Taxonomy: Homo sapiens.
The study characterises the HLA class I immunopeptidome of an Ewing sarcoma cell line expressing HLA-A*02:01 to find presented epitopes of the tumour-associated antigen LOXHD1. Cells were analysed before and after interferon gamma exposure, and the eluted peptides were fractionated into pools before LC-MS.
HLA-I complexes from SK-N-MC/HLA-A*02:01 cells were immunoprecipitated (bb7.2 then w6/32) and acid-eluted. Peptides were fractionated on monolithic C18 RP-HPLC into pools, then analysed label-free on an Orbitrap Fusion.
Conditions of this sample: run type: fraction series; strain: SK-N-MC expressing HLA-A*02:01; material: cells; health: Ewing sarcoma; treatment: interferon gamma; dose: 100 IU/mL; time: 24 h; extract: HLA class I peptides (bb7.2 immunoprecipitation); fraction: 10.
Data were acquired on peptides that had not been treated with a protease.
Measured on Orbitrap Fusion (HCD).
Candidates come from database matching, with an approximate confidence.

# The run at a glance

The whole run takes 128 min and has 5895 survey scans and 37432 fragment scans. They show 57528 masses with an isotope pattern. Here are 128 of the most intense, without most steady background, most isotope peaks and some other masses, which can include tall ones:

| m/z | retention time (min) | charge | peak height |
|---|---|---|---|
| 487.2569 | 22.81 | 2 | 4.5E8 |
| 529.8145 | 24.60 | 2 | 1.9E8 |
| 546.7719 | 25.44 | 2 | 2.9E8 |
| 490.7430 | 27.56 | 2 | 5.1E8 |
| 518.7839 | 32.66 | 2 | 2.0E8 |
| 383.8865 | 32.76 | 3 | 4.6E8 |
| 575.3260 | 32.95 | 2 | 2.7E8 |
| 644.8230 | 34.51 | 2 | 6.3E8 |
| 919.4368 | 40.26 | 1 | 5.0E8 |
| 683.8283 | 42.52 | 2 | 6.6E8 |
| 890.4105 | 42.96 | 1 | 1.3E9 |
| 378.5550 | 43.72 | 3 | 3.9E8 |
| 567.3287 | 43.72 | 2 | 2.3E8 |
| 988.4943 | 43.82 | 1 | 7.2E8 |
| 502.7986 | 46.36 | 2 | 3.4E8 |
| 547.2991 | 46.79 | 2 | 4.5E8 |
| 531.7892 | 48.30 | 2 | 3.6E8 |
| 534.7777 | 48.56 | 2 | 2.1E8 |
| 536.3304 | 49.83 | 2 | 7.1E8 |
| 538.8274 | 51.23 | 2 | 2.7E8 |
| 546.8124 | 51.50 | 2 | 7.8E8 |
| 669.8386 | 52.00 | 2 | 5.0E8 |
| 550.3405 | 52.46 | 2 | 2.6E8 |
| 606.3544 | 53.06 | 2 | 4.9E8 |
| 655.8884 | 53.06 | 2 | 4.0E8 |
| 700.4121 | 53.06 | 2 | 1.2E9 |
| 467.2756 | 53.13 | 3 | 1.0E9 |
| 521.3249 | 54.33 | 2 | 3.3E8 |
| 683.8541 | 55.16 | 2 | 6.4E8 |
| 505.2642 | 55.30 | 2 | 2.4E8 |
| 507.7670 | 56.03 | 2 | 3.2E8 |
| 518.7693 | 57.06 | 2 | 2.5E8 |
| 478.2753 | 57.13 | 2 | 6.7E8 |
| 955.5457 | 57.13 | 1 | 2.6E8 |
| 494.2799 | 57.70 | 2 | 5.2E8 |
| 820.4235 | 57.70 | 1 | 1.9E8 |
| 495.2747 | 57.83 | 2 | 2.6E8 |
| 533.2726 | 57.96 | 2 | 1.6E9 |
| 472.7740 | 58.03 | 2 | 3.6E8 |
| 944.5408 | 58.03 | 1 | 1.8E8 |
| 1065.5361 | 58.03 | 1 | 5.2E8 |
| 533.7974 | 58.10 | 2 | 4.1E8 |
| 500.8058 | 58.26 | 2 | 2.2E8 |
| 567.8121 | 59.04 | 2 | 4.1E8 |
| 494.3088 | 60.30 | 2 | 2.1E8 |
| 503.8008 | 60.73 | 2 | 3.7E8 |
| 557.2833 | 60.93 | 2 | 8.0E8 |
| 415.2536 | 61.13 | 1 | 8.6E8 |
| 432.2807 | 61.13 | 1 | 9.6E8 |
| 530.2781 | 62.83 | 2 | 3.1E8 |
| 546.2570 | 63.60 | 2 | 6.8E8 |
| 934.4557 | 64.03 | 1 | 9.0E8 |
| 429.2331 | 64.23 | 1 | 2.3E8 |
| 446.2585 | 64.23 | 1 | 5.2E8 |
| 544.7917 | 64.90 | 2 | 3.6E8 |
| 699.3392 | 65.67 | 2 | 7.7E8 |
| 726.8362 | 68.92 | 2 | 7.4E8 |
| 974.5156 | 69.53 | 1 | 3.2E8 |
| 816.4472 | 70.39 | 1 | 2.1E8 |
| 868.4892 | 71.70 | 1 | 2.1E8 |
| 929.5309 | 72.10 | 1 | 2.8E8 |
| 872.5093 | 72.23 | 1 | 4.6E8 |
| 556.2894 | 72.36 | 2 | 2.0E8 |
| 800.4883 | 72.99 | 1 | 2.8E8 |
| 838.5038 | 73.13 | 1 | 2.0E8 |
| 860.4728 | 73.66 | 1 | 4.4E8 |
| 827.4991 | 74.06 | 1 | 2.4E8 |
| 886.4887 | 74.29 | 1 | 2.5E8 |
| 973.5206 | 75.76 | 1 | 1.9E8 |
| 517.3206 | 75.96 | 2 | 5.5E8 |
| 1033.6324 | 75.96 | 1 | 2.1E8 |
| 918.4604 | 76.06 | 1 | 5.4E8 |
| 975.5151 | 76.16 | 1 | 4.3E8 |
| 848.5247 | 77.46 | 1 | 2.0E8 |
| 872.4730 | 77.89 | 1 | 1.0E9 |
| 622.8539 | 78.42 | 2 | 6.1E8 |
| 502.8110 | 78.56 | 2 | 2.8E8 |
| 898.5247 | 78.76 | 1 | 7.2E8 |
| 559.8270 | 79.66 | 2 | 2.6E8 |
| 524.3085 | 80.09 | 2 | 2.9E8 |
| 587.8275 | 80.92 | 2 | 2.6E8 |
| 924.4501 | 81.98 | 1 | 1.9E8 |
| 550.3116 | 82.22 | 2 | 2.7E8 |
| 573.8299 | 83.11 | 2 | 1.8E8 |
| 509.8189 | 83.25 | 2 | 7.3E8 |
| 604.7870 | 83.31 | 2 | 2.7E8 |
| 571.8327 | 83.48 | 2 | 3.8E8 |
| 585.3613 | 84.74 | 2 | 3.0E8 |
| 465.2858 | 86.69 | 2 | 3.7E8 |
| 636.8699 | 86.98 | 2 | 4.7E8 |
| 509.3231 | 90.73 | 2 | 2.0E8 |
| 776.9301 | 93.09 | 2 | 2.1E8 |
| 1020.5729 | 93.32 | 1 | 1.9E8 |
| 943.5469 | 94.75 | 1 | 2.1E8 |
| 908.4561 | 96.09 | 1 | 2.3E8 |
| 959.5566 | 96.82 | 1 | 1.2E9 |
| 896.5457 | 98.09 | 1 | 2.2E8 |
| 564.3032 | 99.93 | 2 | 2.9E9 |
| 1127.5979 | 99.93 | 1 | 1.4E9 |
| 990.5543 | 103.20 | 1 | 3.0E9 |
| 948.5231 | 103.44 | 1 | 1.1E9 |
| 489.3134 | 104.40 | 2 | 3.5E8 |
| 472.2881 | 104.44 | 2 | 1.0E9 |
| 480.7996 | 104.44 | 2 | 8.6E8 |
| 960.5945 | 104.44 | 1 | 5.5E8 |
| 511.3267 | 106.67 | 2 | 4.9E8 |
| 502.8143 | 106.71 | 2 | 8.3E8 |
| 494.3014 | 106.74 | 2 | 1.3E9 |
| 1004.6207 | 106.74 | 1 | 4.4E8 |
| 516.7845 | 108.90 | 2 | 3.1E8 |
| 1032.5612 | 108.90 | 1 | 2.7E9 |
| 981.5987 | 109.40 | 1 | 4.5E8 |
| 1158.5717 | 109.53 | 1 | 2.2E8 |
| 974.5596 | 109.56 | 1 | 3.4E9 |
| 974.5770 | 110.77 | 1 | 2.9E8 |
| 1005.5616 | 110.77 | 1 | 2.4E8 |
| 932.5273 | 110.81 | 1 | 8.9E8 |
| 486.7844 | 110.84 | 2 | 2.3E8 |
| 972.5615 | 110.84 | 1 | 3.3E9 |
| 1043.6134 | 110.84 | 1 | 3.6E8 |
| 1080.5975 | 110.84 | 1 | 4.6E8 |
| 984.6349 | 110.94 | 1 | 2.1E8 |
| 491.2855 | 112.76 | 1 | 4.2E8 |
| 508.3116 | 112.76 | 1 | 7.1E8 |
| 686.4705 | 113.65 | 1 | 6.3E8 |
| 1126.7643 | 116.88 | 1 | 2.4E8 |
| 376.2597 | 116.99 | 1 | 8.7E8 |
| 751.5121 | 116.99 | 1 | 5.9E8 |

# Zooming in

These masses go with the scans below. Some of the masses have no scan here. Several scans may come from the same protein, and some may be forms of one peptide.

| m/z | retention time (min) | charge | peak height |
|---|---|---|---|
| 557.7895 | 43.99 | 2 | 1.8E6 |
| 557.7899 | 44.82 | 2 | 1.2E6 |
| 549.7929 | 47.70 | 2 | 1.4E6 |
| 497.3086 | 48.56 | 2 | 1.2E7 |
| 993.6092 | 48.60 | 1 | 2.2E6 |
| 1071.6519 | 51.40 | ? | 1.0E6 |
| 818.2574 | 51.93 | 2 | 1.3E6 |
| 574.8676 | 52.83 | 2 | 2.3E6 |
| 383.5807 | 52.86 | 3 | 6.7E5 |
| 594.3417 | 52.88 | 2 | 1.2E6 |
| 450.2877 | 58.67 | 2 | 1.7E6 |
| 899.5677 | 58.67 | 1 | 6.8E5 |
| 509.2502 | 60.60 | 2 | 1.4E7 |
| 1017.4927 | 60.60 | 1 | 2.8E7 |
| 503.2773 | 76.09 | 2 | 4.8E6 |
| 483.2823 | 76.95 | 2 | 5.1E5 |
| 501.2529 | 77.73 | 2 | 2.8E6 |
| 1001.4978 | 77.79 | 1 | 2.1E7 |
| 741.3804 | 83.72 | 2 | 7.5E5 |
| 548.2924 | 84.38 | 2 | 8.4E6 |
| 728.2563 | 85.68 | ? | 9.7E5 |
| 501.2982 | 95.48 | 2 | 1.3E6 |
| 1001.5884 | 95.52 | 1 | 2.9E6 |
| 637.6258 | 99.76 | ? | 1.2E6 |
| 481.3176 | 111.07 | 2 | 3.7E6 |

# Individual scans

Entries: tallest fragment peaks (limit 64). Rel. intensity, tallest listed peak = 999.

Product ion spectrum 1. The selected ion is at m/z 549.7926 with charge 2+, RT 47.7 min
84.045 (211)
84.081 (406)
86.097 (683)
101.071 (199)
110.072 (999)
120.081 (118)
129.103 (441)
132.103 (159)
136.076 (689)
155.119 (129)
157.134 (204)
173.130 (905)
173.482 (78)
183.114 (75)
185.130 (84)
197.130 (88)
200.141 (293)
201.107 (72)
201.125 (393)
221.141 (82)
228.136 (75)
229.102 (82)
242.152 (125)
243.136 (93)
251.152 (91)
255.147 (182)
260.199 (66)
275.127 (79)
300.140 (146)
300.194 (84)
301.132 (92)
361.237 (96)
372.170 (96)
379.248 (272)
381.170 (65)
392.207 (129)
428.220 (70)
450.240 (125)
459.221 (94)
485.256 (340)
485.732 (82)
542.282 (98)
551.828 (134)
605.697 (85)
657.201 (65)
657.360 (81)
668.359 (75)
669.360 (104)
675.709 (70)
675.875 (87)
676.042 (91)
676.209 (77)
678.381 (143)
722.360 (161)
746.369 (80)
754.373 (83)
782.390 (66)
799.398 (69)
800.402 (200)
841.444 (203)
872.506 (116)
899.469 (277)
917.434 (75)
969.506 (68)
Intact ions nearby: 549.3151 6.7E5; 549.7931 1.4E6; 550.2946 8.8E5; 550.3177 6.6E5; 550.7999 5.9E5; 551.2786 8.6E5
Best hit: TVVMYLHHV
Certainty: 98%
Competing matches: n/a
From: Homocysteine-responsive endoplasmic reticulum-resident ubiquitin-like domain member 1 protein (HERPUD1, Q15011)
What each peak is: 255.147 (y2+) | 392.207 (y3+) | 668.359 (y5+) | 799.398 (y6+) | 201.125 (b2+) | 300.194 (b3+) | 183.114 (b2-H2O+) | 173.130 (a2+) | 86.097 (imm. L/I) | 110.072 (imm. H) | 136.076 (imm. Y)

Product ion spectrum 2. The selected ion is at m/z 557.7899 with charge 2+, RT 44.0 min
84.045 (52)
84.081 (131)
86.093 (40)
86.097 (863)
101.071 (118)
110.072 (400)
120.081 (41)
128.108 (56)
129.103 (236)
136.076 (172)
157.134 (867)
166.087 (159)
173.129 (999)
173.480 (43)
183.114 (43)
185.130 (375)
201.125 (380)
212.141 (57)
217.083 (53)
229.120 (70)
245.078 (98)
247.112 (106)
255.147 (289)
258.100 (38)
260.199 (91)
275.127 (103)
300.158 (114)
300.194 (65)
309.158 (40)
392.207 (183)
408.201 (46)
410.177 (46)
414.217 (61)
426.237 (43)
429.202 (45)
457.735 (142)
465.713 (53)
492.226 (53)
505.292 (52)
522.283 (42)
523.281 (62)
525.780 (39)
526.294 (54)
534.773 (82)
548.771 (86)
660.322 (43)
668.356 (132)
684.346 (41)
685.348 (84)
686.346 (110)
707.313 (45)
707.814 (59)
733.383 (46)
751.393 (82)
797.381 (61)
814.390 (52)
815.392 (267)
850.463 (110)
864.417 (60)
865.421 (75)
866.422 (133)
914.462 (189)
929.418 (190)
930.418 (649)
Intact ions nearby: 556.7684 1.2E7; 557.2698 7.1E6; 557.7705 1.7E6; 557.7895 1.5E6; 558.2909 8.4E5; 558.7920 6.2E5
Relative to scan 1, the neutral mass is about 15.99 Da heavier. The peaks in common include that scan's b2+, b3+, y2+, y3+ and y5+. Moved by the same mass: scan 1's y6+ to 815.392.
Best hit: TVVM[Oxidation]YLHHV
Certainty: 99%
Competing matches: n/a
From: Homocysteine-responsive endoplasmic reticulum-resident ubiquitin-like domain member 1 protein (HERPUD1, Q15011)
What each peak is: 255.147 (y2+) | 392.207 (y3+) | 505.292 (y4+) | 668.356 (y5+) | 815.392 (y6+) | 408.201 (y6++) | 914.462 (y7+) | 457.735 (y7++) | 201.125 (b2+) | 300.194 (b3+) | 751.393 (y6-CH4SO+) | 850.463 (y7-CH4SO+) | 183.114 (b2-H2O+) | 173.129 (a2+) | 247.112 (internal-VM[Oxidation]) | 275.127 (internal-HH) | 410.177 (internal-VM[Oxidation]Y) | 414.217 (internal-YLH) | 86.097 (imm. L/I) | 110.072 (imm. H) | 136.076 (imm. Y)

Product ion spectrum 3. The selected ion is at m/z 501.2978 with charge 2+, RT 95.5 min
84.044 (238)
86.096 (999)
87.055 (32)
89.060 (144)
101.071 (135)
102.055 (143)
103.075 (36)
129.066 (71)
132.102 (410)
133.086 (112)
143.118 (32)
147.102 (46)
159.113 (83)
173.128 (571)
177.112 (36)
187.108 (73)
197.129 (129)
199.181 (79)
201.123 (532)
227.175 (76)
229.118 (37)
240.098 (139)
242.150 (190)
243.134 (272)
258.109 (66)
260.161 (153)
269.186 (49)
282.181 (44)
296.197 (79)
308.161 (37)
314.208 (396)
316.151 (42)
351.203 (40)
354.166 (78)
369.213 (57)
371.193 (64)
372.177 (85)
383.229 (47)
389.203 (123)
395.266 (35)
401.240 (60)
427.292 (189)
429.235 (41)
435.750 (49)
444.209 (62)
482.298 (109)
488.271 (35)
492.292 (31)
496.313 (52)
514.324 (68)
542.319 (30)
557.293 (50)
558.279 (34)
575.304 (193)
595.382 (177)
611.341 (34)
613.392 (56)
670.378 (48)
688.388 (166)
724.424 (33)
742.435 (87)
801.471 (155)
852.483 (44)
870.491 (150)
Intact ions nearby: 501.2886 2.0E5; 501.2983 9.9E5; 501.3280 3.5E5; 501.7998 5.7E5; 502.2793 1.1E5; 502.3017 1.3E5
Best hit: SLIISVEQL
Certainty: 99%
Competing matches: n/a
From: Ubiquitin carboxyl-terminal hydrolase 1 (USP1, O94782)
What each peak is: 132.102 (y1+) | 260.161 (y2+) | 389.203 (y3+) | 488.271 (y4+) | 575.304 (y5+) | 688.388 (y6+) | 801.471 (y7+) | 201.123 (b2+) | 314.208 (b3+) | 427.292 (b4+) | 514.324 (b5+) | 613.392 (b6+) | 742.435 (b7+) | 870.491 (b8+) | 242.150 (y2-H2O+) | 243.134 (y2-NH3+) | 371.193 (y3-H2O+) | 372.177 (y3-NH3+) | 557.293 (y5-H2O+) | 558.279 (y5-NH3+) | 670.378 (y6-H2O+) | 296.197 (b3-H2O+) | 496.313 (b5-H2O+) | 595.382 (b6-H2O+) | 724.424 (b7-H2O+) | 852.483 (b8-H2O+) | 173.128 (a2+) | 492.292 (prec-H2O++) | 159.113 (internal-SV-CO) | 187.108 (internal-SV) | 199.181 (internal-LI-CO) | 227.175 (internal-LI) | 229.118 (internal-VE) | 240.098 (internal-EQ-H2O) | 258.109 (internal-EQ) | 316.151 (internal-SVE) | 429.235 (internal-ISVE) | 444.209 (internal-SVEQ) | 84.044 (imm. E-H2O) | 86.096 (imm. L/I) | 101.071 (imm. Q) | 102.055 (imm. E)

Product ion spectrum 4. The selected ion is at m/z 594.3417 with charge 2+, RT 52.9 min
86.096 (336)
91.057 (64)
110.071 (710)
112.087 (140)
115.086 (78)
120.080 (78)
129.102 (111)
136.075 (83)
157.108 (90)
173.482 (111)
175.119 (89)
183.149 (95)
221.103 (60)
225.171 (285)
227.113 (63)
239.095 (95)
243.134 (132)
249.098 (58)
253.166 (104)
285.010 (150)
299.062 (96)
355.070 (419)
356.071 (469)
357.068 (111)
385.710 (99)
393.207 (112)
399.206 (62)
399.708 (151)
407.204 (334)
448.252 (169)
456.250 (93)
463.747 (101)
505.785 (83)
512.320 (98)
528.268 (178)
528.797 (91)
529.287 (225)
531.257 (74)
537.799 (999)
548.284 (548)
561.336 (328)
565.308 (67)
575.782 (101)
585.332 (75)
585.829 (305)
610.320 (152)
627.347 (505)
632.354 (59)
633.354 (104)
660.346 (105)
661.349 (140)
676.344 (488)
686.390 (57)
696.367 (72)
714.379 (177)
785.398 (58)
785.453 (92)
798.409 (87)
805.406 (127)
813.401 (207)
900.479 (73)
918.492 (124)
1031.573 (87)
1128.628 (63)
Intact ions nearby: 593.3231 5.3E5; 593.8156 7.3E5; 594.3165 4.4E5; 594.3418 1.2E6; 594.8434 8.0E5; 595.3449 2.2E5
Best hit: RLLEDSVSRL
Certainty: 99%
Competing matches: n/a
From: Paralemmin-1 (PALM, O75781)
What each peak is: 561.336 (y5+) | 805.406 (y7+) | 918.492 (y8+) | 1031.573 (y9+) | 512.320 (b4+) | 627.347 (b5+) | 714.379 (b6+) | 900.479 (b8+) | 528.797 (b9++) | 253.166 (b2-NH3+) | 610.320 (b5-NH3+) | 696.367 (b6-H2O+) | 585.332 (prec-H2O++) | 585.829 (prec-NH3++) | 86.096 (imm. L/I) | 112.087 (imm. R-NH3)

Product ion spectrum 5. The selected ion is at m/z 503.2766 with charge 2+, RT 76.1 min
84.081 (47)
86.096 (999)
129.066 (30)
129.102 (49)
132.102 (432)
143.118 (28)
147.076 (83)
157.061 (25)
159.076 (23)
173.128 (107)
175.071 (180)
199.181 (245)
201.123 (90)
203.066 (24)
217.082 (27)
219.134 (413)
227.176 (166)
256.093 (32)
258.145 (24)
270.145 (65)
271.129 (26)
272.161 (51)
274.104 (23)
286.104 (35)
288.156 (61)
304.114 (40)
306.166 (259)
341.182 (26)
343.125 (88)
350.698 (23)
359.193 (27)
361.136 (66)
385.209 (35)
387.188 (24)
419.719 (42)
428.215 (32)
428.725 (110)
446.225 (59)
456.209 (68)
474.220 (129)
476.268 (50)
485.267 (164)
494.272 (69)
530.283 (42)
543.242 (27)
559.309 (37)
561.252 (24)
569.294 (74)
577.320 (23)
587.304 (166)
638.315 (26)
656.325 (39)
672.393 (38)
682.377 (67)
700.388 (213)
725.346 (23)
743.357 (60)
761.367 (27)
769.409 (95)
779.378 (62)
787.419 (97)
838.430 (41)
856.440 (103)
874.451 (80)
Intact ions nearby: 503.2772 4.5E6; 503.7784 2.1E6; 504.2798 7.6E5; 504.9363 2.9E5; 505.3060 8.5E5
Best hit: ILSDTGISSL
Certainty: 99%
Competing matches: n/a
From: Tubulin-specific chaperone E (TBCE, Q15813)
What each peak is: 132.102 (y1+) | 219.134 (y2+) | 306.166 (y3+) | 476.268 (y5+) | 577.320 (y6+) | 779.378 (y8+) | 227.176 (b2+) | 530.283 (b5+) | 587.304 (b6+) | 700.388 (b7+) | 787.419 (b8+) | 874.451 (b9+) | 201.123 (y2-H2O+) | 288.156 (y3-H2O+) | 559.309 (y6-H2O+) | 761.367 (y8-H2O+) | 569.294 (b6-H2O+) | 682.377 (b7-H2O+) | 769.409 (b8-H2O+) | 856.440 (b9-H2O+) | 199.181 (a2+) | 672.393 (a7+) | 494.272 (prec-H2O++) | 147.076 (internal-SS-CO) | 157.061 (internal-SS-H2O) | 159.076 (internal-TG) | 175.071 (internal-SS) | 203.066 (internal-SD) | 217.082 (internal-DT) | 256.093 (internal-DTG-H2O) | 258.145 (internal-GIS) | 272.161 (internal-TGI) | 274.104 (internal-DTG) | 286.104 (internal-SDT-H2O) | 304.114 (internal-SDT) | 359.193 (internal-TGIS) | 361.136 (internal-SDTG) | 387.188 (internal-DTGI) | 86.096 (imm. L/I)

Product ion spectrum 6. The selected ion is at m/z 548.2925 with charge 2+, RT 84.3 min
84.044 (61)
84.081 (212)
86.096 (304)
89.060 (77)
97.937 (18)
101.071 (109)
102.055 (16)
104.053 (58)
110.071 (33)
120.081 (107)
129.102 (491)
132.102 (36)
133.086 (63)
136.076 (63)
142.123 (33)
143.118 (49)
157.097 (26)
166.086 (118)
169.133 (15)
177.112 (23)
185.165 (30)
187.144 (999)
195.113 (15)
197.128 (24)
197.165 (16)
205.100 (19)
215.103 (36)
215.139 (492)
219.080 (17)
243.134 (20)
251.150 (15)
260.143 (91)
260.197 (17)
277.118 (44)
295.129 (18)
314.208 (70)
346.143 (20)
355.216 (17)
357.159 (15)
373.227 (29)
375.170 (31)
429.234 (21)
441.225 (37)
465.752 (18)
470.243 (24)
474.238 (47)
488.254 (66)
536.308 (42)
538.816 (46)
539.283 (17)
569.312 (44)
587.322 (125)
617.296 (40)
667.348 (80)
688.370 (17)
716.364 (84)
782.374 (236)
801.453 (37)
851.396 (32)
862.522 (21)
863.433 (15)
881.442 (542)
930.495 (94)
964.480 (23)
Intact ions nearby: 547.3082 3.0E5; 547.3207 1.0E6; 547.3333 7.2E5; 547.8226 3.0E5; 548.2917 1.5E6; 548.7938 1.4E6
Best hit: TLVDMKIEF
Certainty: 99%
Competing matches: n/a
From: Bifunctional phosphoribosylaminoimidazole carboxylase/phosphoribosylaminoimidazole succinocarboxamide synthetase (PAICS, P22234)
What each peak is: 166.086 (y1+) | 295.129 (y2+) | 536.308 (y4+) | 667.348 (y5+) | 782.374 (y6+) | 881.442 (y7+) | 441.225 (y7++) | 215.139 (b2+) | 314.208 (b3+) | 429.234 (b4+) | 688.370 (b6+) | 801.453 (b7+) | 930.495 (b8+) | 465.752 (b8++) | 277.118 (y2-H2O+) | 260.143 (y4-NH3++) | 863.433 (y7-H2O+) | 197.128 (b2-H2O+) | 187.144 (a2+) | 539.283 (prec-H2O++) | 215.103 (internal-VD) | 243.134 (internal-IE) | 346.143 (internal-VDM) | 373.227 (internal-MKI) | 375.170 (internal-DMK) | 474.238 (internal-VDMK) | 488.254 (internal-DMKI) | 84.044 (imm. E-H2O) | 84.081 (imm. K-NH3) | 86.096 (imm. L/I) | 102.055 (imm. E) | 104.053 (imm. M) | 120.081 (imm. F)

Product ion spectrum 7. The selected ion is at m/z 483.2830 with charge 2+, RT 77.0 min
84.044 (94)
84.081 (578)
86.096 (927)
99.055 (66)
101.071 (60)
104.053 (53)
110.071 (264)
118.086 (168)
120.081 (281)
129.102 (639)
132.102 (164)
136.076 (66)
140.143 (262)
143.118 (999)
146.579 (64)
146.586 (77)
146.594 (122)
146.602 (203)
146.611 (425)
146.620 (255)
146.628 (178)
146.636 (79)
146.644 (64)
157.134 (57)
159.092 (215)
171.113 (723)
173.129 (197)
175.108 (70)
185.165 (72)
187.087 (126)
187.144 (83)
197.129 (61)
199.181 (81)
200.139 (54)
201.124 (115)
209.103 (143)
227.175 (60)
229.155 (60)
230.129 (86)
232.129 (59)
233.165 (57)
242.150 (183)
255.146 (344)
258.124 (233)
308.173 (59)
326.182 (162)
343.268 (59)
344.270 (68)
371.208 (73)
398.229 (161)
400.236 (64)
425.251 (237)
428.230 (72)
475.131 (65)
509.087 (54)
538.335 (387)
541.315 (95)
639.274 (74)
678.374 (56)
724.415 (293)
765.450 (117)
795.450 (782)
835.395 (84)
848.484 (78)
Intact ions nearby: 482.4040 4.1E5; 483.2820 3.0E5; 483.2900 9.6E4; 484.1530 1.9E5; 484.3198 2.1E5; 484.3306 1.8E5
Best hit: AVAWLVAHV
Certainty: 99%
Competing matches: n/a
From: Mediator of RNA polymerase II transcription subunit 24 (MED24, O75448)
What each peak is: 118.086 (y1+) | 255.146 (y2+) | 326.182 (y3+) | 425.251 (y4+) | 538.335 (y5+) | 724.415 (y6+) | 795.450 (y7+) | 398.229 (y7++) | 171.113 (b2+) | 242.150 (b3+) | 428.230 (b4+) | 541.315 (b5+) | 848.484 (b8+) | 308.173 (y3-H2O+) | 143.118 (a2+) | 400.236 (a4+) | 209.103 (internal-AH) | 230.129 (internal-AW-CO) | 258.124 (internal-AW) | 371.208 (internal-AWL) | 86.096 (imm. L/I) | 110.071 (imm. H) | 159.092 (imm. W)

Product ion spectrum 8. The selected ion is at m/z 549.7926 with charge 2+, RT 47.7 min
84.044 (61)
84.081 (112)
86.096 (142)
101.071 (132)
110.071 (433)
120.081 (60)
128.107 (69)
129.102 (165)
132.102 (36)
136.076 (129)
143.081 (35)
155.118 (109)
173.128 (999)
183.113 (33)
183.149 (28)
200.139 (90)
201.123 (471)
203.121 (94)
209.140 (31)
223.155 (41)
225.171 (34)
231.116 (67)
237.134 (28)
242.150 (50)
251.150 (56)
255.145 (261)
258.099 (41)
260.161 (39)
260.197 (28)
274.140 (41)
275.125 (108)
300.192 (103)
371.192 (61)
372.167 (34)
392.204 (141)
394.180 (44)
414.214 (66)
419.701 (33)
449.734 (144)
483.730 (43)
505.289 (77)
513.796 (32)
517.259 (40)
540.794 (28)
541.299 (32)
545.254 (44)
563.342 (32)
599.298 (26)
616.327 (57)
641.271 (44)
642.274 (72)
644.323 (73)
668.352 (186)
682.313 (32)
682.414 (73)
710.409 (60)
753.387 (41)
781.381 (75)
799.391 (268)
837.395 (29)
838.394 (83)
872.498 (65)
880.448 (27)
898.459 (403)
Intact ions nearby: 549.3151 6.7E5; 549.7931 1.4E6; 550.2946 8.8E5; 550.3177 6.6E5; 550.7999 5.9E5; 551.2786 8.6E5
Same precursor as scan 1 and at about the same time. Shared peaks include scan 1's b2+, b3+, y2+, y3+, y5+ and y6+.
Best hit: TVVMYLHHV
Certainty: 99%
Competing matches: n/a
From: Homocysteine-responsive endoplasmic reticulum-resident ubiquitin-like domain member 1 protein (HERPUD1, Q15011)
What each peak is: 255.145 (y2+) | 392.204 (y3+) | 505.289 (y4+) | 668.352 (y5+) | 799.391 (y6+) | 898.459 (y7+) | 449.734 (y7++) | 201.123 (b2+) | 300.192 (b3+) | 237.134 (y2-H2O+) | 183.113 (b2-H2O+) | 173.128 (a2+) | 203.121 (internal-VM-CO) | 223.155 (internal-LH-CO) | 231.116 (internal-VM) | 251.150 (internal-LH) | 275.125 (internal-HH) | 394.180 (internal-VMY) | 414.214 (internal-YLH) | 545.254 (internal-MYLH) | 86.096 (imm. L/I) | 110.071 (imm. H) | 136.076 (imm. Y)

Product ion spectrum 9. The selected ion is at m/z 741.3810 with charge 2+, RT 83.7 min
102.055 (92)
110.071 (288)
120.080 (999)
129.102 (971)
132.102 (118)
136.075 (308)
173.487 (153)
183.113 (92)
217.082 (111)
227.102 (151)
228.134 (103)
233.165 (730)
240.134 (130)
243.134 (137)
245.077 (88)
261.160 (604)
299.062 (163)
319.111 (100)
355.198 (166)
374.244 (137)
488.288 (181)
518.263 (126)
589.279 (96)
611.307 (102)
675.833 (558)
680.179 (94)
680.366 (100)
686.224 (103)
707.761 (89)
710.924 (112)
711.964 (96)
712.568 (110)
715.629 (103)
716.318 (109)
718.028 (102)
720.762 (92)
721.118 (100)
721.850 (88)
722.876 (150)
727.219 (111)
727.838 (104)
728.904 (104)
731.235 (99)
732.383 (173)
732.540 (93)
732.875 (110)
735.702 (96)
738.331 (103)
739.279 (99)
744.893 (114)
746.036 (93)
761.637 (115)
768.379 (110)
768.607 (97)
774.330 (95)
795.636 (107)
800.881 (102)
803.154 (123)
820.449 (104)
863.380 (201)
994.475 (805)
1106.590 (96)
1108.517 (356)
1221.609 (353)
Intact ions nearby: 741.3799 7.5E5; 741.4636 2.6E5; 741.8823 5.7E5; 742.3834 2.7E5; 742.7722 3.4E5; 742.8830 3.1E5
Best hit: FLLNPEKYTDEL
Certainty: 95%
Competing matches: n/a
From: Ubiquitin carboxyl-terminal hydrolase 1 (USP1, O94782)
What each peak is: 132.102 (y1+) | 768.379 (y6+) | 994.475 (y8+) | 1108.517 (y9+) | 261.160 (b2+) | 374.244 (b3+) | 488.288 (b4+) | 1106.590 (b9+) | 1221.609 (b10+) | 611.307 (b10++) | 675.833 (b11++) | 243.134 (y2-H2O+) | 233.165 (a2+) | 217.082 (internal-TD) | 227.102 (internal-PE) | 228.134 (internal-LN) | 245.077 (internal-DE) | 355.198 (internal-PEK) | 518.263 (internal-PEKY) | 102.055 (imm. E) | 120.080 (imm. F) | 136.075 (imm. Y)

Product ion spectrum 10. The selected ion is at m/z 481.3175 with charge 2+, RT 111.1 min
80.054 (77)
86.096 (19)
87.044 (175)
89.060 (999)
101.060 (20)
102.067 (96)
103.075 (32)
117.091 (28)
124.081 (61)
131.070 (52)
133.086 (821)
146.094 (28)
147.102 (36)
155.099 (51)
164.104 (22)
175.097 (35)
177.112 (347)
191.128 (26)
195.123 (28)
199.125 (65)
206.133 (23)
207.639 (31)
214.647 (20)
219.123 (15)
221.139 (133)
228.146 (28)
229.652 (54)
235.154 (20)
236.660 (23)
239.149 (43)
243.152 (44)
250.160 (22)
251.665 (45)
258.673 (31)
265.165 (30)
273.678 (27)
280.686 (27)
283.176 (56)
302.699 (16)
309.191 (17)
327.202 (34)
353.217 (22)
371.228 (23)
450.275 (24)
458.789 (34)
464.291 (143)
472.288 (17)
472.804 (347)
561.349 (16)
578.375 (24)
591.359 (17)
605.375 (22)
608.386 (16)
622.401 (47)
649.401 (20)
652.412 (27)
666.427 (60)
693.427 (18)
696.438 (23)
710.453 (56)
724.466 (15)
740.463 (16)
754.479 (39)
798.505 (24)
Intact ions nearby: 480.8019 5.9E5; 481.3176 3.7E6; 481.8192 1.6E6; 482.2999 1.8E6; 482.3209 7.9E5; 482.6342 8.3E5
Best hit: no confident match

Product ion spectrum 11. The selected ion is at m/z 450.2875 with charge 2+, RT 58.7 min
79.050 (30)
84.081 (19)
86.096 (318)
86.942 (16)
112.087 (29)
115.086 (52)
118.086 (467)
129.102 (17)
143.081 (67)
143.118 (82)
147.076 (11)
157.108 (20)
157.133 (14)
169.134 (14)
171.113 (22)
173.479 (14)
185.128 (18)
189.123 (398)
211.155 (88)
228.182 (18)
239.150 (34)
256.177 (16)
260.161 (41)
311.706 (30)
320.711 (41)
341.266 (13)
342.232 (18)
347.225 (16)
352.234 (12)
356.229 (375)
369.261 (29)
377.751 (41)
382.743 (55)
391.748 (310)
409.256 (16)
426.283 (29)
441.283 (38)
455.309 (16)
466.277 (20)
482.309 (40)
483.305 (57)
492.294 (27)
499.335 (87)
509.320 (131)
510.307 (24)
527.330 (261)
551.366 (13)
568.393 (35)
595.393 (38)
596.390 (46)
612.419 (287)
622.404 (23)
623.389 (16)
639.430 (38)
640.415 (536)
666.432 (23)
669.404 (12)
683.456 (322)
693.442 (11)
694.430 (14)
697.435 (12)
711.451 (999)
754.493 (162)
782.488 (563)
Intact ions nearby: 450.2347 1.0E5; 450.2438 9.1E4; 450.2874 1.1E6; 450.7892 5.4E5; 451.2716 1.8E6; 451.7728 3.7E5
Best hit: RVLGTLAAV
Certainty: 99%
Competing matches: n/a
From: Zinc phosphodiesterase ELAC protein 2 (ELAC2, Q9BQ52)
What each peak is: 118.086 (y1+) | 189.123 (y2+) | 260.161 (y3+) | 256.177 (b2+) | 369.261 (b3+) | 426.283 (b4+) | 527.330 (b5+) | 640.415 (b6+) | 320.711 (b6++) | 711.451 (b7+) | 356.229 (b7++) | 782.488 (b8+) | 391.748 (b8++) | 171.113 (y2-H2O+) | 239.150 (b2-NH3+) | 352.234 (b3-NH3+) | 409.256 (b4-NH3+) | 509.320 (b5-H2O+) | 510.307 (b5-NH3+) | 622.404 (b6-H2O+) | 623.389 (b6-NH3+) | 311.706 (b6-H2O++) | 693.442 (b7-H2O+) | 694.430 (b7-NH3+) | 347.225 (b7-H2O++) | 382.743 (b8-H2O++) | 228.182 (a2+) | 341.266 (a3+) | 499.335 (a5+) | 612.419 (a6+) | 683.456 (a7+) | 754.493 (a8+) | 441.283 (prec-H2O++) | 115.086 (internal-AA-CO) | 143.081 (internal-AA) | 157.133 (internal-LA-CO) | 185.128 (internal-LA) | 86.096 (imm. L/I) | 112.087 (imm. R-NH3)

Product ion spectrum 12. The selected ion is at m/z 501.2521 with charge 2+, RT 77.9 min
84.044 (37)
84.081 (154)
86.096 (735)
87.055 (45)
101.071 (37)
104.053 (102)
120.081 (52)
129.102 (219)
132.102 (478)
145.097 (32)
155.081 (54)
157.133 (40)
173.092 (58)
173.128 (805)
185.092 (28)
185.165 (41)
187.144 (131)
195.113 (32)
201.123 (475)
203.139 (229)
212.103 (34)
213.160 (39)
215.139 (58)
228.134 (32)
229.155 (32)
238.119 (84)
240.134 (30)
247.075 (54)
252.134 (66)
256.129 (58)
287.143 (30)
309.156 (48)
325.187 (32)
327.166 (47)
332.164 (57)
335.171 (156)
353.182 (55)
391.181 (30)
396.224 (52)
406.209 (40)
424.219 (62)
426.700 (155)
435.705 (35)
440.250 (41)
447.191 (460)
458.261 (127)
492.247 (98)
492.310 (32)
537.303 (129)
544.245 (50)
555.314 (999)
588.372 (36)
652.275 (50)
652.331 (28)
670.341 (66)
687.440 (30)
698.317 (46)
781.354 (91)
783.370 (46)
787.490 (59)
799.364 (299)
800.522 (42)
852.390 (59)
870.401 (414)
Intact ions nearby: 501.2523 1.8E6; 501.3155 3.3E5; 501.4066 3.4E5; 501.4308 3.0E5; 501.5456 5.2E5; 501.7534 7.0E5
Best hit: SLMDPPGTAL
Certainty: 99%
Competing matches: n/a
From: Mediator of RNA polymerase II transcription subunit 24 (MED24, O75448)
What each peak is: 132.102 (y1+) | 203.139 (y2+) | 458.261 (y5+) | 555.314 (y6+) | 670.341 (y7+) | 201.123 (b2+) | 332.164 (b3+) | 447.191 (b4+) | 544.245 (b5+) | 698.317 (b7+) | 799.364 (b8+) | 870.401 (b9+) | 440.250 (y5-H2O+) | 537.303 (y6-H2O+) | 652.331 (y7-H2O+) | 783.370 (y8-H2O+) | 781.354 (b8-H2O+) | 852.390 (b9-H2O+) | 173.128 (a2+) | 492.247 (prec-H2O++) | 145.097 (internal-TA-CO) | 155.081 (internal-PG) | 173.092 (internal-TA) | 195.113 (internal-PP) | 238.119 (internal-PGT-H2O) | 247.075 (internal-MD) | 252.134 (internal-PPG) | 256.129 (internal-PGT) | 327.166 (internal-PGTA) | 353.182 (internal-PPGT) | 424.219 (internal-PPGTA) | 86.096 (imm. L/I) | 104.053 (imm. M)

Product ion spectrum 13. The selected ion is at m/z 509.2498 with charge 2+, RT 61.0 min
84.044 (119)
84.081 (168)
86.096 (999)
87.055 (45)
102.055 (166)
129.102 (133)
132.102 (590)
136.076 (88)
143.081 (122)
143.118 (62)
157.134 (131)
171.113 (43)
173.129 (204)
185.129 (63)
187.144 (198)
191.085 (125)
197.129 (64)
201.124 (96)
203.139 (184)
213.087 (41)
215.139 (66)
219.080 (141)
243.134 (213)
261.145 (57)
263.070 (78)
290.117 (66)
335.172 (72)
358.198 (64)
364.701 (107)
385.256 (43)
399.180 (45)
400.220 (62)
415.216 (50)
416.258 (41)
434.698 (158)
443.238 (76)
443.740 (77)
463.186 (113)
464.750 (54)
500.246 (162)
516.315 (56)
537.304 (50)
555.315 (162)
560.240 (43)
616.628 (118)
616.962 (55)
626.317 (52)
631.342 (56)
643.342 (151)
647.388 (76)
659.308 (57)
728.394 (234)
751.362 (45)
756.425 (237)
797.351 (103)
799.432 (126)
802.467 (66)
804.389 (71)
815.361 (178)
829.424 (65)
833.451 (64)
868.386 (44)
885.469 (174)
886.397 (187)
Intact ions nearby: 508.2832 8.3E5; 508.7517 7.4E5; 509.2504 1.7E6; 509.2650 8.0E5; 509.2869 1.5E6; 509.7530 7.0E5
Against scan 12, the neutral mass is about 16.00 Da heavier. The peaks in common include that scan's b2+, y1+, y2+ and y6+. Moved by the same mass: scan 12's b4+ to 463.186, b5+ to 560.240, b8+ to 815.361, b9+ to 886.397.
Best hit: SLM[Oxidation]DPPGTAL
Certainty: 99%
Competing matches: n/a
From: Mediator of RNA polymerase II transcription subunit 24 (MED24, O75448)
What each peak is: 132.102 (y1+) | 203.139 (y2+) | 555.315 (y6+) | 201.124 (b2+) | 463.186 (b4+) | 560.240 (b5+) | 815.361 (b8+) | 886.397 (b9+) | 185.129 (y2-H2O+) | 537.304 (y6-H2O+) | 751.362 (b8-CH4SO+) | 797.351 (b8-H2O+) | 868.386 (b9-H2O+) | 173.129 (a2+) | 500.246 (prec-H2O++) | 86.096 (imm. L/I)

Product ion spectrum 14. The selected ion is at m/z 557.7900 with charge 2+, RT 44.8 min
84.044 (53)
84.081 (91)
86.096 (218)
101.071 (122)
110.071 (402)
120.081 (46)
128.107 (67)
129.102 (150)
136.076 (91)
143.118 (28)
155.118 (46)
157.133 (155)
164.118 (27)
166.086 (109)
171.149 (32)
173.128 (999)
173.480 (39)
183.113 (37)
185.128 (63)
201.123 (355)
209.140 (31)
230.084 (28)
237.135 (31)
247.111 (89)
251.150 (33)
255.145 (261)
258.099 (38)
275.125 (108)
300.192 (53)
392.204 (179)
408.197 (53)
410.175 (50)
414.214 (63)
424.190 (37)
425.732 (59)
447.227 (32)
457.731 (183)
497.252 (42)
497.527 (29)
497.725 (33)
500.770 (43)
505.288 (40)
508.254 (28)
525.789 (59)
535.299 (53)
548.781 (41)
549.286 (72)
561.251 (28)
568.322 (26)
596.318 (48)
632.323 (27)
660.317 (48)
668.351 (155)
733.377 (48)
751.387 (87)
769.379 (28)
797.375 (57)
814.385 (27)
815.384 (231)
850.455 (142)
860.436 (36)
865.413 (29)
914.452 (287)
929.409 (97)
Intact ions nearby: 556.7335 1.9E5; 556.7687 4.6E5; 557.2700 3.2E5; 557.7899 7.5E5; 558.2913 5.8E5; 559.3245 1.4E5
Same precursor as scan 2. The peaks in common include scan 2's y2+, y3+, y4+, y5+, y6+, y6++, y7+ and y7++.
Best hit: TVVM[Oxidation]YLHHV
Certainty: 99%
Competing matches: n/a
From: Homocysteine-responsive endoplasmic reticulum-resident ubiquitin-like domain member 1 protein (HERPUD1, Q15011)
What each peak is: 255.145 (y2+) | 392.204 (y3+) | 505.288 (y4+) | 668.351 (y5+) | 815.384 (y6+) | 408.197 (y6++) | 914.452 (y7+) | 457.731 (y7++) | 201.123 (b2+) | 300.192 (b3+) | 447.227 (b4+) | 860.436 (b7+) | 237.135 (y2-H2O+) | 751.387 (y6-CH4SO+) | 850.455 (y7-CH4SO+) | 425.732 (y7-CH4SO++) | 183.113 (b2-H2O+) | 173.128 (a2+) | 525.789 (prec-CH4SO++) | 548.781 (prec-H2O++) | 247.111 (internal-VM[Oxidation]) | 251.150 (internal-LH) | 275.125 (internal-HH) | 410.175 (internal-VM[Oxidation]Y) | 414.214 (internal-YLH) | 424.190 (internal-M[Oxidation]YL) | 561.251 (internal-M[Oxidation]YLH) | 86.096 (imm. L/I) | 110.071 (imm. H) | 136.076 (imm. Y)

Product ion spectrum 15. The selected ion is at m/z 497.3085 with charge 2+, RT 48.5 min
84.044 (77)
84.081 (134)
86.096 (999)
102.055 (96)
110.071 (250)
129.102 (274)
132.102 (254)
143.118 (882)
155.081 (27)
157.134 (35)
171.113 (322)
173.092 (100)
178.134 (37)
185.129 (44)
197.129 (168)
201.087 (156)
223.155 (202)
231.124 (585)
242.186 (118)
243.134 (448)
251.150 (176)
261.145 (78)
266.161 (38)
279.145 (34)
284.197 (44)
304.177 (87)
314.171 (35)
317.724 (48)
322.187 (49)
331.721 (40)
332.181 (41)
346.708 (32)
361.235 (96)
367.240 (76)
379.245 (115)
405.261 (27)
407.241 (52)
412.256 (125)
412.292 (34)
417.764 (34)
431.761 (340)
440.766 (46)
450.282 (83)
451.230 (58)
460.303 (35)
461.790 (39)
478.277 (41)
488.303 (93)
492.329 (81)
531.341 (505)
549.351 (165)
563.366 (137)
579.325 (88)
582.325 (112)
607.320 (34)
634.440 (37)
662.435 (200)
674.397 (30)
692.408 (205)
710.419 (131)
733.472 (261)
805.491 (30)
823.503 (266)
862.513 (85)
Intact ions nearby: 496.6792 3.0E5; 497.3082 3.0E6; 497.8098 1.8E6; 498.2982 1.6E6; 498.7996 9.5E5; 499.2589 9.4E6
Best hit: AVLKHIAEL
Certainty: 99%
Competing matches: n/a
From: Ubiquitin-like modifier-activating enzyme 6 (UBA6, A0AVT1)
What each peak is: 132.102 (y1+) | 261.145 (y2+) | 332.181 (y3+) | 582.325 (y5+) | 710.419 (y6+) | 823.503 (y7+) | 412.256 (y7++) | 461.790 (y8++) | 171.113 (b2+) | 284.197 (b3+) | 412.292 (b4+) | 549.351 (b5+) | 662.435 (b6+) | 331.721 (b6++) | 733.472 (b7+) | 367.240 (b7++) | 862.513 (b8+) | 431.761 (b8++) | 243.134 (y2-H2O+) | 314.171 (y3-H2O+) | 692.408 (y6-H2O+) | 346.708 (y6-H2O++) | 805.491 (y7-H2O+) | 531.341 (b5-H2O+) | 143.118 (a2+) | 634.440 (a6+) | 488.303 (prec-H2O++) | 157.134 (internal-IA-CO) | 173.092 (internal-AE-CO) | 185.129 (internal-IA) | 201.087 (internal-AE) | 223.155 (internal-HI-CO) | 242.186 (internal-LK) | 251.150 (internal-HI) | 266.161 (internal-KH) | 322.187 (internal-HIA) | 379.245 (internal-LKH) | 450.282 (internal-KHIA) | 451.230 (internal-HIAE) | 492.329 (internal-LKHI) | 84.044 (imm. E-H2O) | 84.081 (imm. K-NH3) | 86.096 (imm. L/I) | 102.055 (imm. E) | 110.071 (imm. H)

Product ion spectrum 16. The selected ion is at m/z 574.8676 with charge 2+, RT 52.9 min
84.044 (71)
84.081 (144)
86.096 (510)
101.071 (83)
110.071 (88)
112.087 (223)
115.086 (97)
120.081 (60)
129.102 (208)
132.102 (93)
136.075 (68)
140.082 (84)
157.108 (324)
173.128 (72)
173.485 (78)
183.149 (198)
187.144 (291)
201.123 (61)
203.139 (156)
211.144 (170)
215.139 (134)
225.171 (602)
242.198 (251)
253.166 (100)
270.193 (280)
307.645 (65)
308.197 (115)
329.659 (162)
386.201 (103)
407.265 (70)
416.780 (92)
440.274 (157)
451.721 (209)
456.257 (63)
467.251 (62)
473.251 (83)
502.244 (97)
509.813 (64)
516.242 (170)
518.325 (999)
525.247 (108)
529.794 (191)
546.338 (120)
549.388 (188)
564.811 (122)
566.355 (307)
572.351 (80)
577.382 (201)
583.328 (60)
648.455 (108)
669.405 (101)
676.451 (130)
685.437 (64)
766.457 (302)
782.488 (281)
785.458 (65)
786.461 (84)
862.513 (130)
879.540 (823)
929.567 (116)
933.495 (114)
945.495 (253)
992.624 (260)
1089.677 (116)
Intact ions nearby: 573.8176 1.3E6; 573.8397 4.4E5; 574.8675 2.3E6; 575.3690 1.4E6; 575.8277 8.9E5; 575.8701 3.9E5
Best hit: RLPPIVRGGAI
Certainty: 99%
Competing matches: n/a
From: Spermine synthase (SMS, P52788)
What each peak is: 132.102 (y1+) | 203.139 (y2+) | 572.351 (y6+) | 685.437 (y7+) | 782.488 (y8+) | 879.540 (y9+) | 440.274 (y9++) | 992.624 (y10+) | 270.193 (b2+) | 577.382 (b5+) | 676.451 (b6+) | 416.780 (b7++) | 456.257 (y5-NH3+) | 862.513 (y9-NH3+) | 253.166 (b2-NH3+) | 929.567 (b9-NH3+) | 242.198 (a2+) | 549.388 (a5+) | 648.455 (a6+) | 566.355 (prec-NH3++) | 308.197 (internal-LPP) | 407.265 (internal-PPIV) | 86.096 (imm. L/I) | 112.087 (imm. R-NH3)

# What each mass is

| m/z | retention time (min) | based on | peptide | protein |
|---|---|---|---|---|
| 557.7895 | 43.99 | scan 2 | TVVM[Oxidation]YLHHV | HERPUD1 |
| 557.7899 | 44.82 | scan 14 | TVVM[Oxidation]YLHHV | HERPUD1 |
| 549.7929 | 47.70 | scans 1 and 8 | TVVMYLHHV | HERPUD1 |
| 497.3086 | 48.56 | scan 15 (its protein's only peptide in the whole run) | AVLKHIAEL | UBA6 (rests on one peptide) |
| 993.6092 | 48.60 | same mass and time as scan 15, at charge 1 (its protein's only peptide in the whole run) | AVLKHIAEL | UBA6 (rests on one peptide) |
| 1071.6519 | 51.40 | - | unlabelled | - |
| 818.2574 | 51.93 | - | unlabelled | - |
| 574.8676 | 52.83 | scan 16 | RLPPIVRGGAI | SMS |
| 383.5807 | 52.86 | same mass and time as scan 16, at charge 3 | RLPPIVRGGAI | SMS |
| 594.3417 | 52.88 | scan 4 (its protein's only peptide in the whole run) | RLLEDSVSRL | PALM (rests on one peptide) |
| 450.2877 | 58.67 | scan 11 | RVLGTLAAV | ELAC2 |
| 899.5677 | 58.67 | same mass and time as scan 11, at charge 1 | RVLGTLAAV | ELAC2 |
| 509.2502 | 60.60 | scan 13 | SLM[Oxidation]DPPGTAL | MED24 |
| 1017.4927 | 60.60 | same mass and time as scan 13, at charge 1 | SLM[Oxidation]DPPGTAL | MED24 |
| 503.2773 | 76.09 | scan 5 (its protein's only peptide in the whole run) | ILSDTGISSL | TBCE (rests on one peptide) |
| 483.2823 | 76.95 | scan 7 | AVAWLVAHV | MED24 |
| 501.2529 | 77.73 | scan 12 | SLMDPPGTAL | MED24 |
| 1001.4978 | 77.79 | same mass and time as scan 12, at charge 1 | SLMDPPGTAL | MED24 |
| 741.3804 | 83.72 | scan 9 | FLLNPEKYTDEL | USP1 |
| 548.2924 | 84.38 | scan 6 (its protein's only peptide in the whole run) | TLVDMKIEF | PAICS (rests on one peptide) |
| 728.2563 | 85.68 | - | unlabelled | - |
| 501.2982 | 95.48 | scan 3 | SLIISVEQL | USP1 |
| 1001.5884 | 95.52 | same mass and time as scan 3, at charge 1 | SLIISVEQL | USP1 |
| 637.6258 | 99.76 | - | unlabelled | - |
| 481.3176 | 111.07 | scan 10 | unlabelled | - |

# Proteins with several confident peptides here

- Scans 3 and 9: 2 peptides of Ubiquitin carboxyl-terminal hydrolase 1 (USP1, O94782). These scans cover residues 151-159 and 163-174 of its 785 residues.
- Scans 7, 12 and 13: 2 peptides of Mediator of RNA polymerase II transcription subunit 24 (MED24, O75448). These scans cover residues 620-628 and 800-809 of its 989 residues.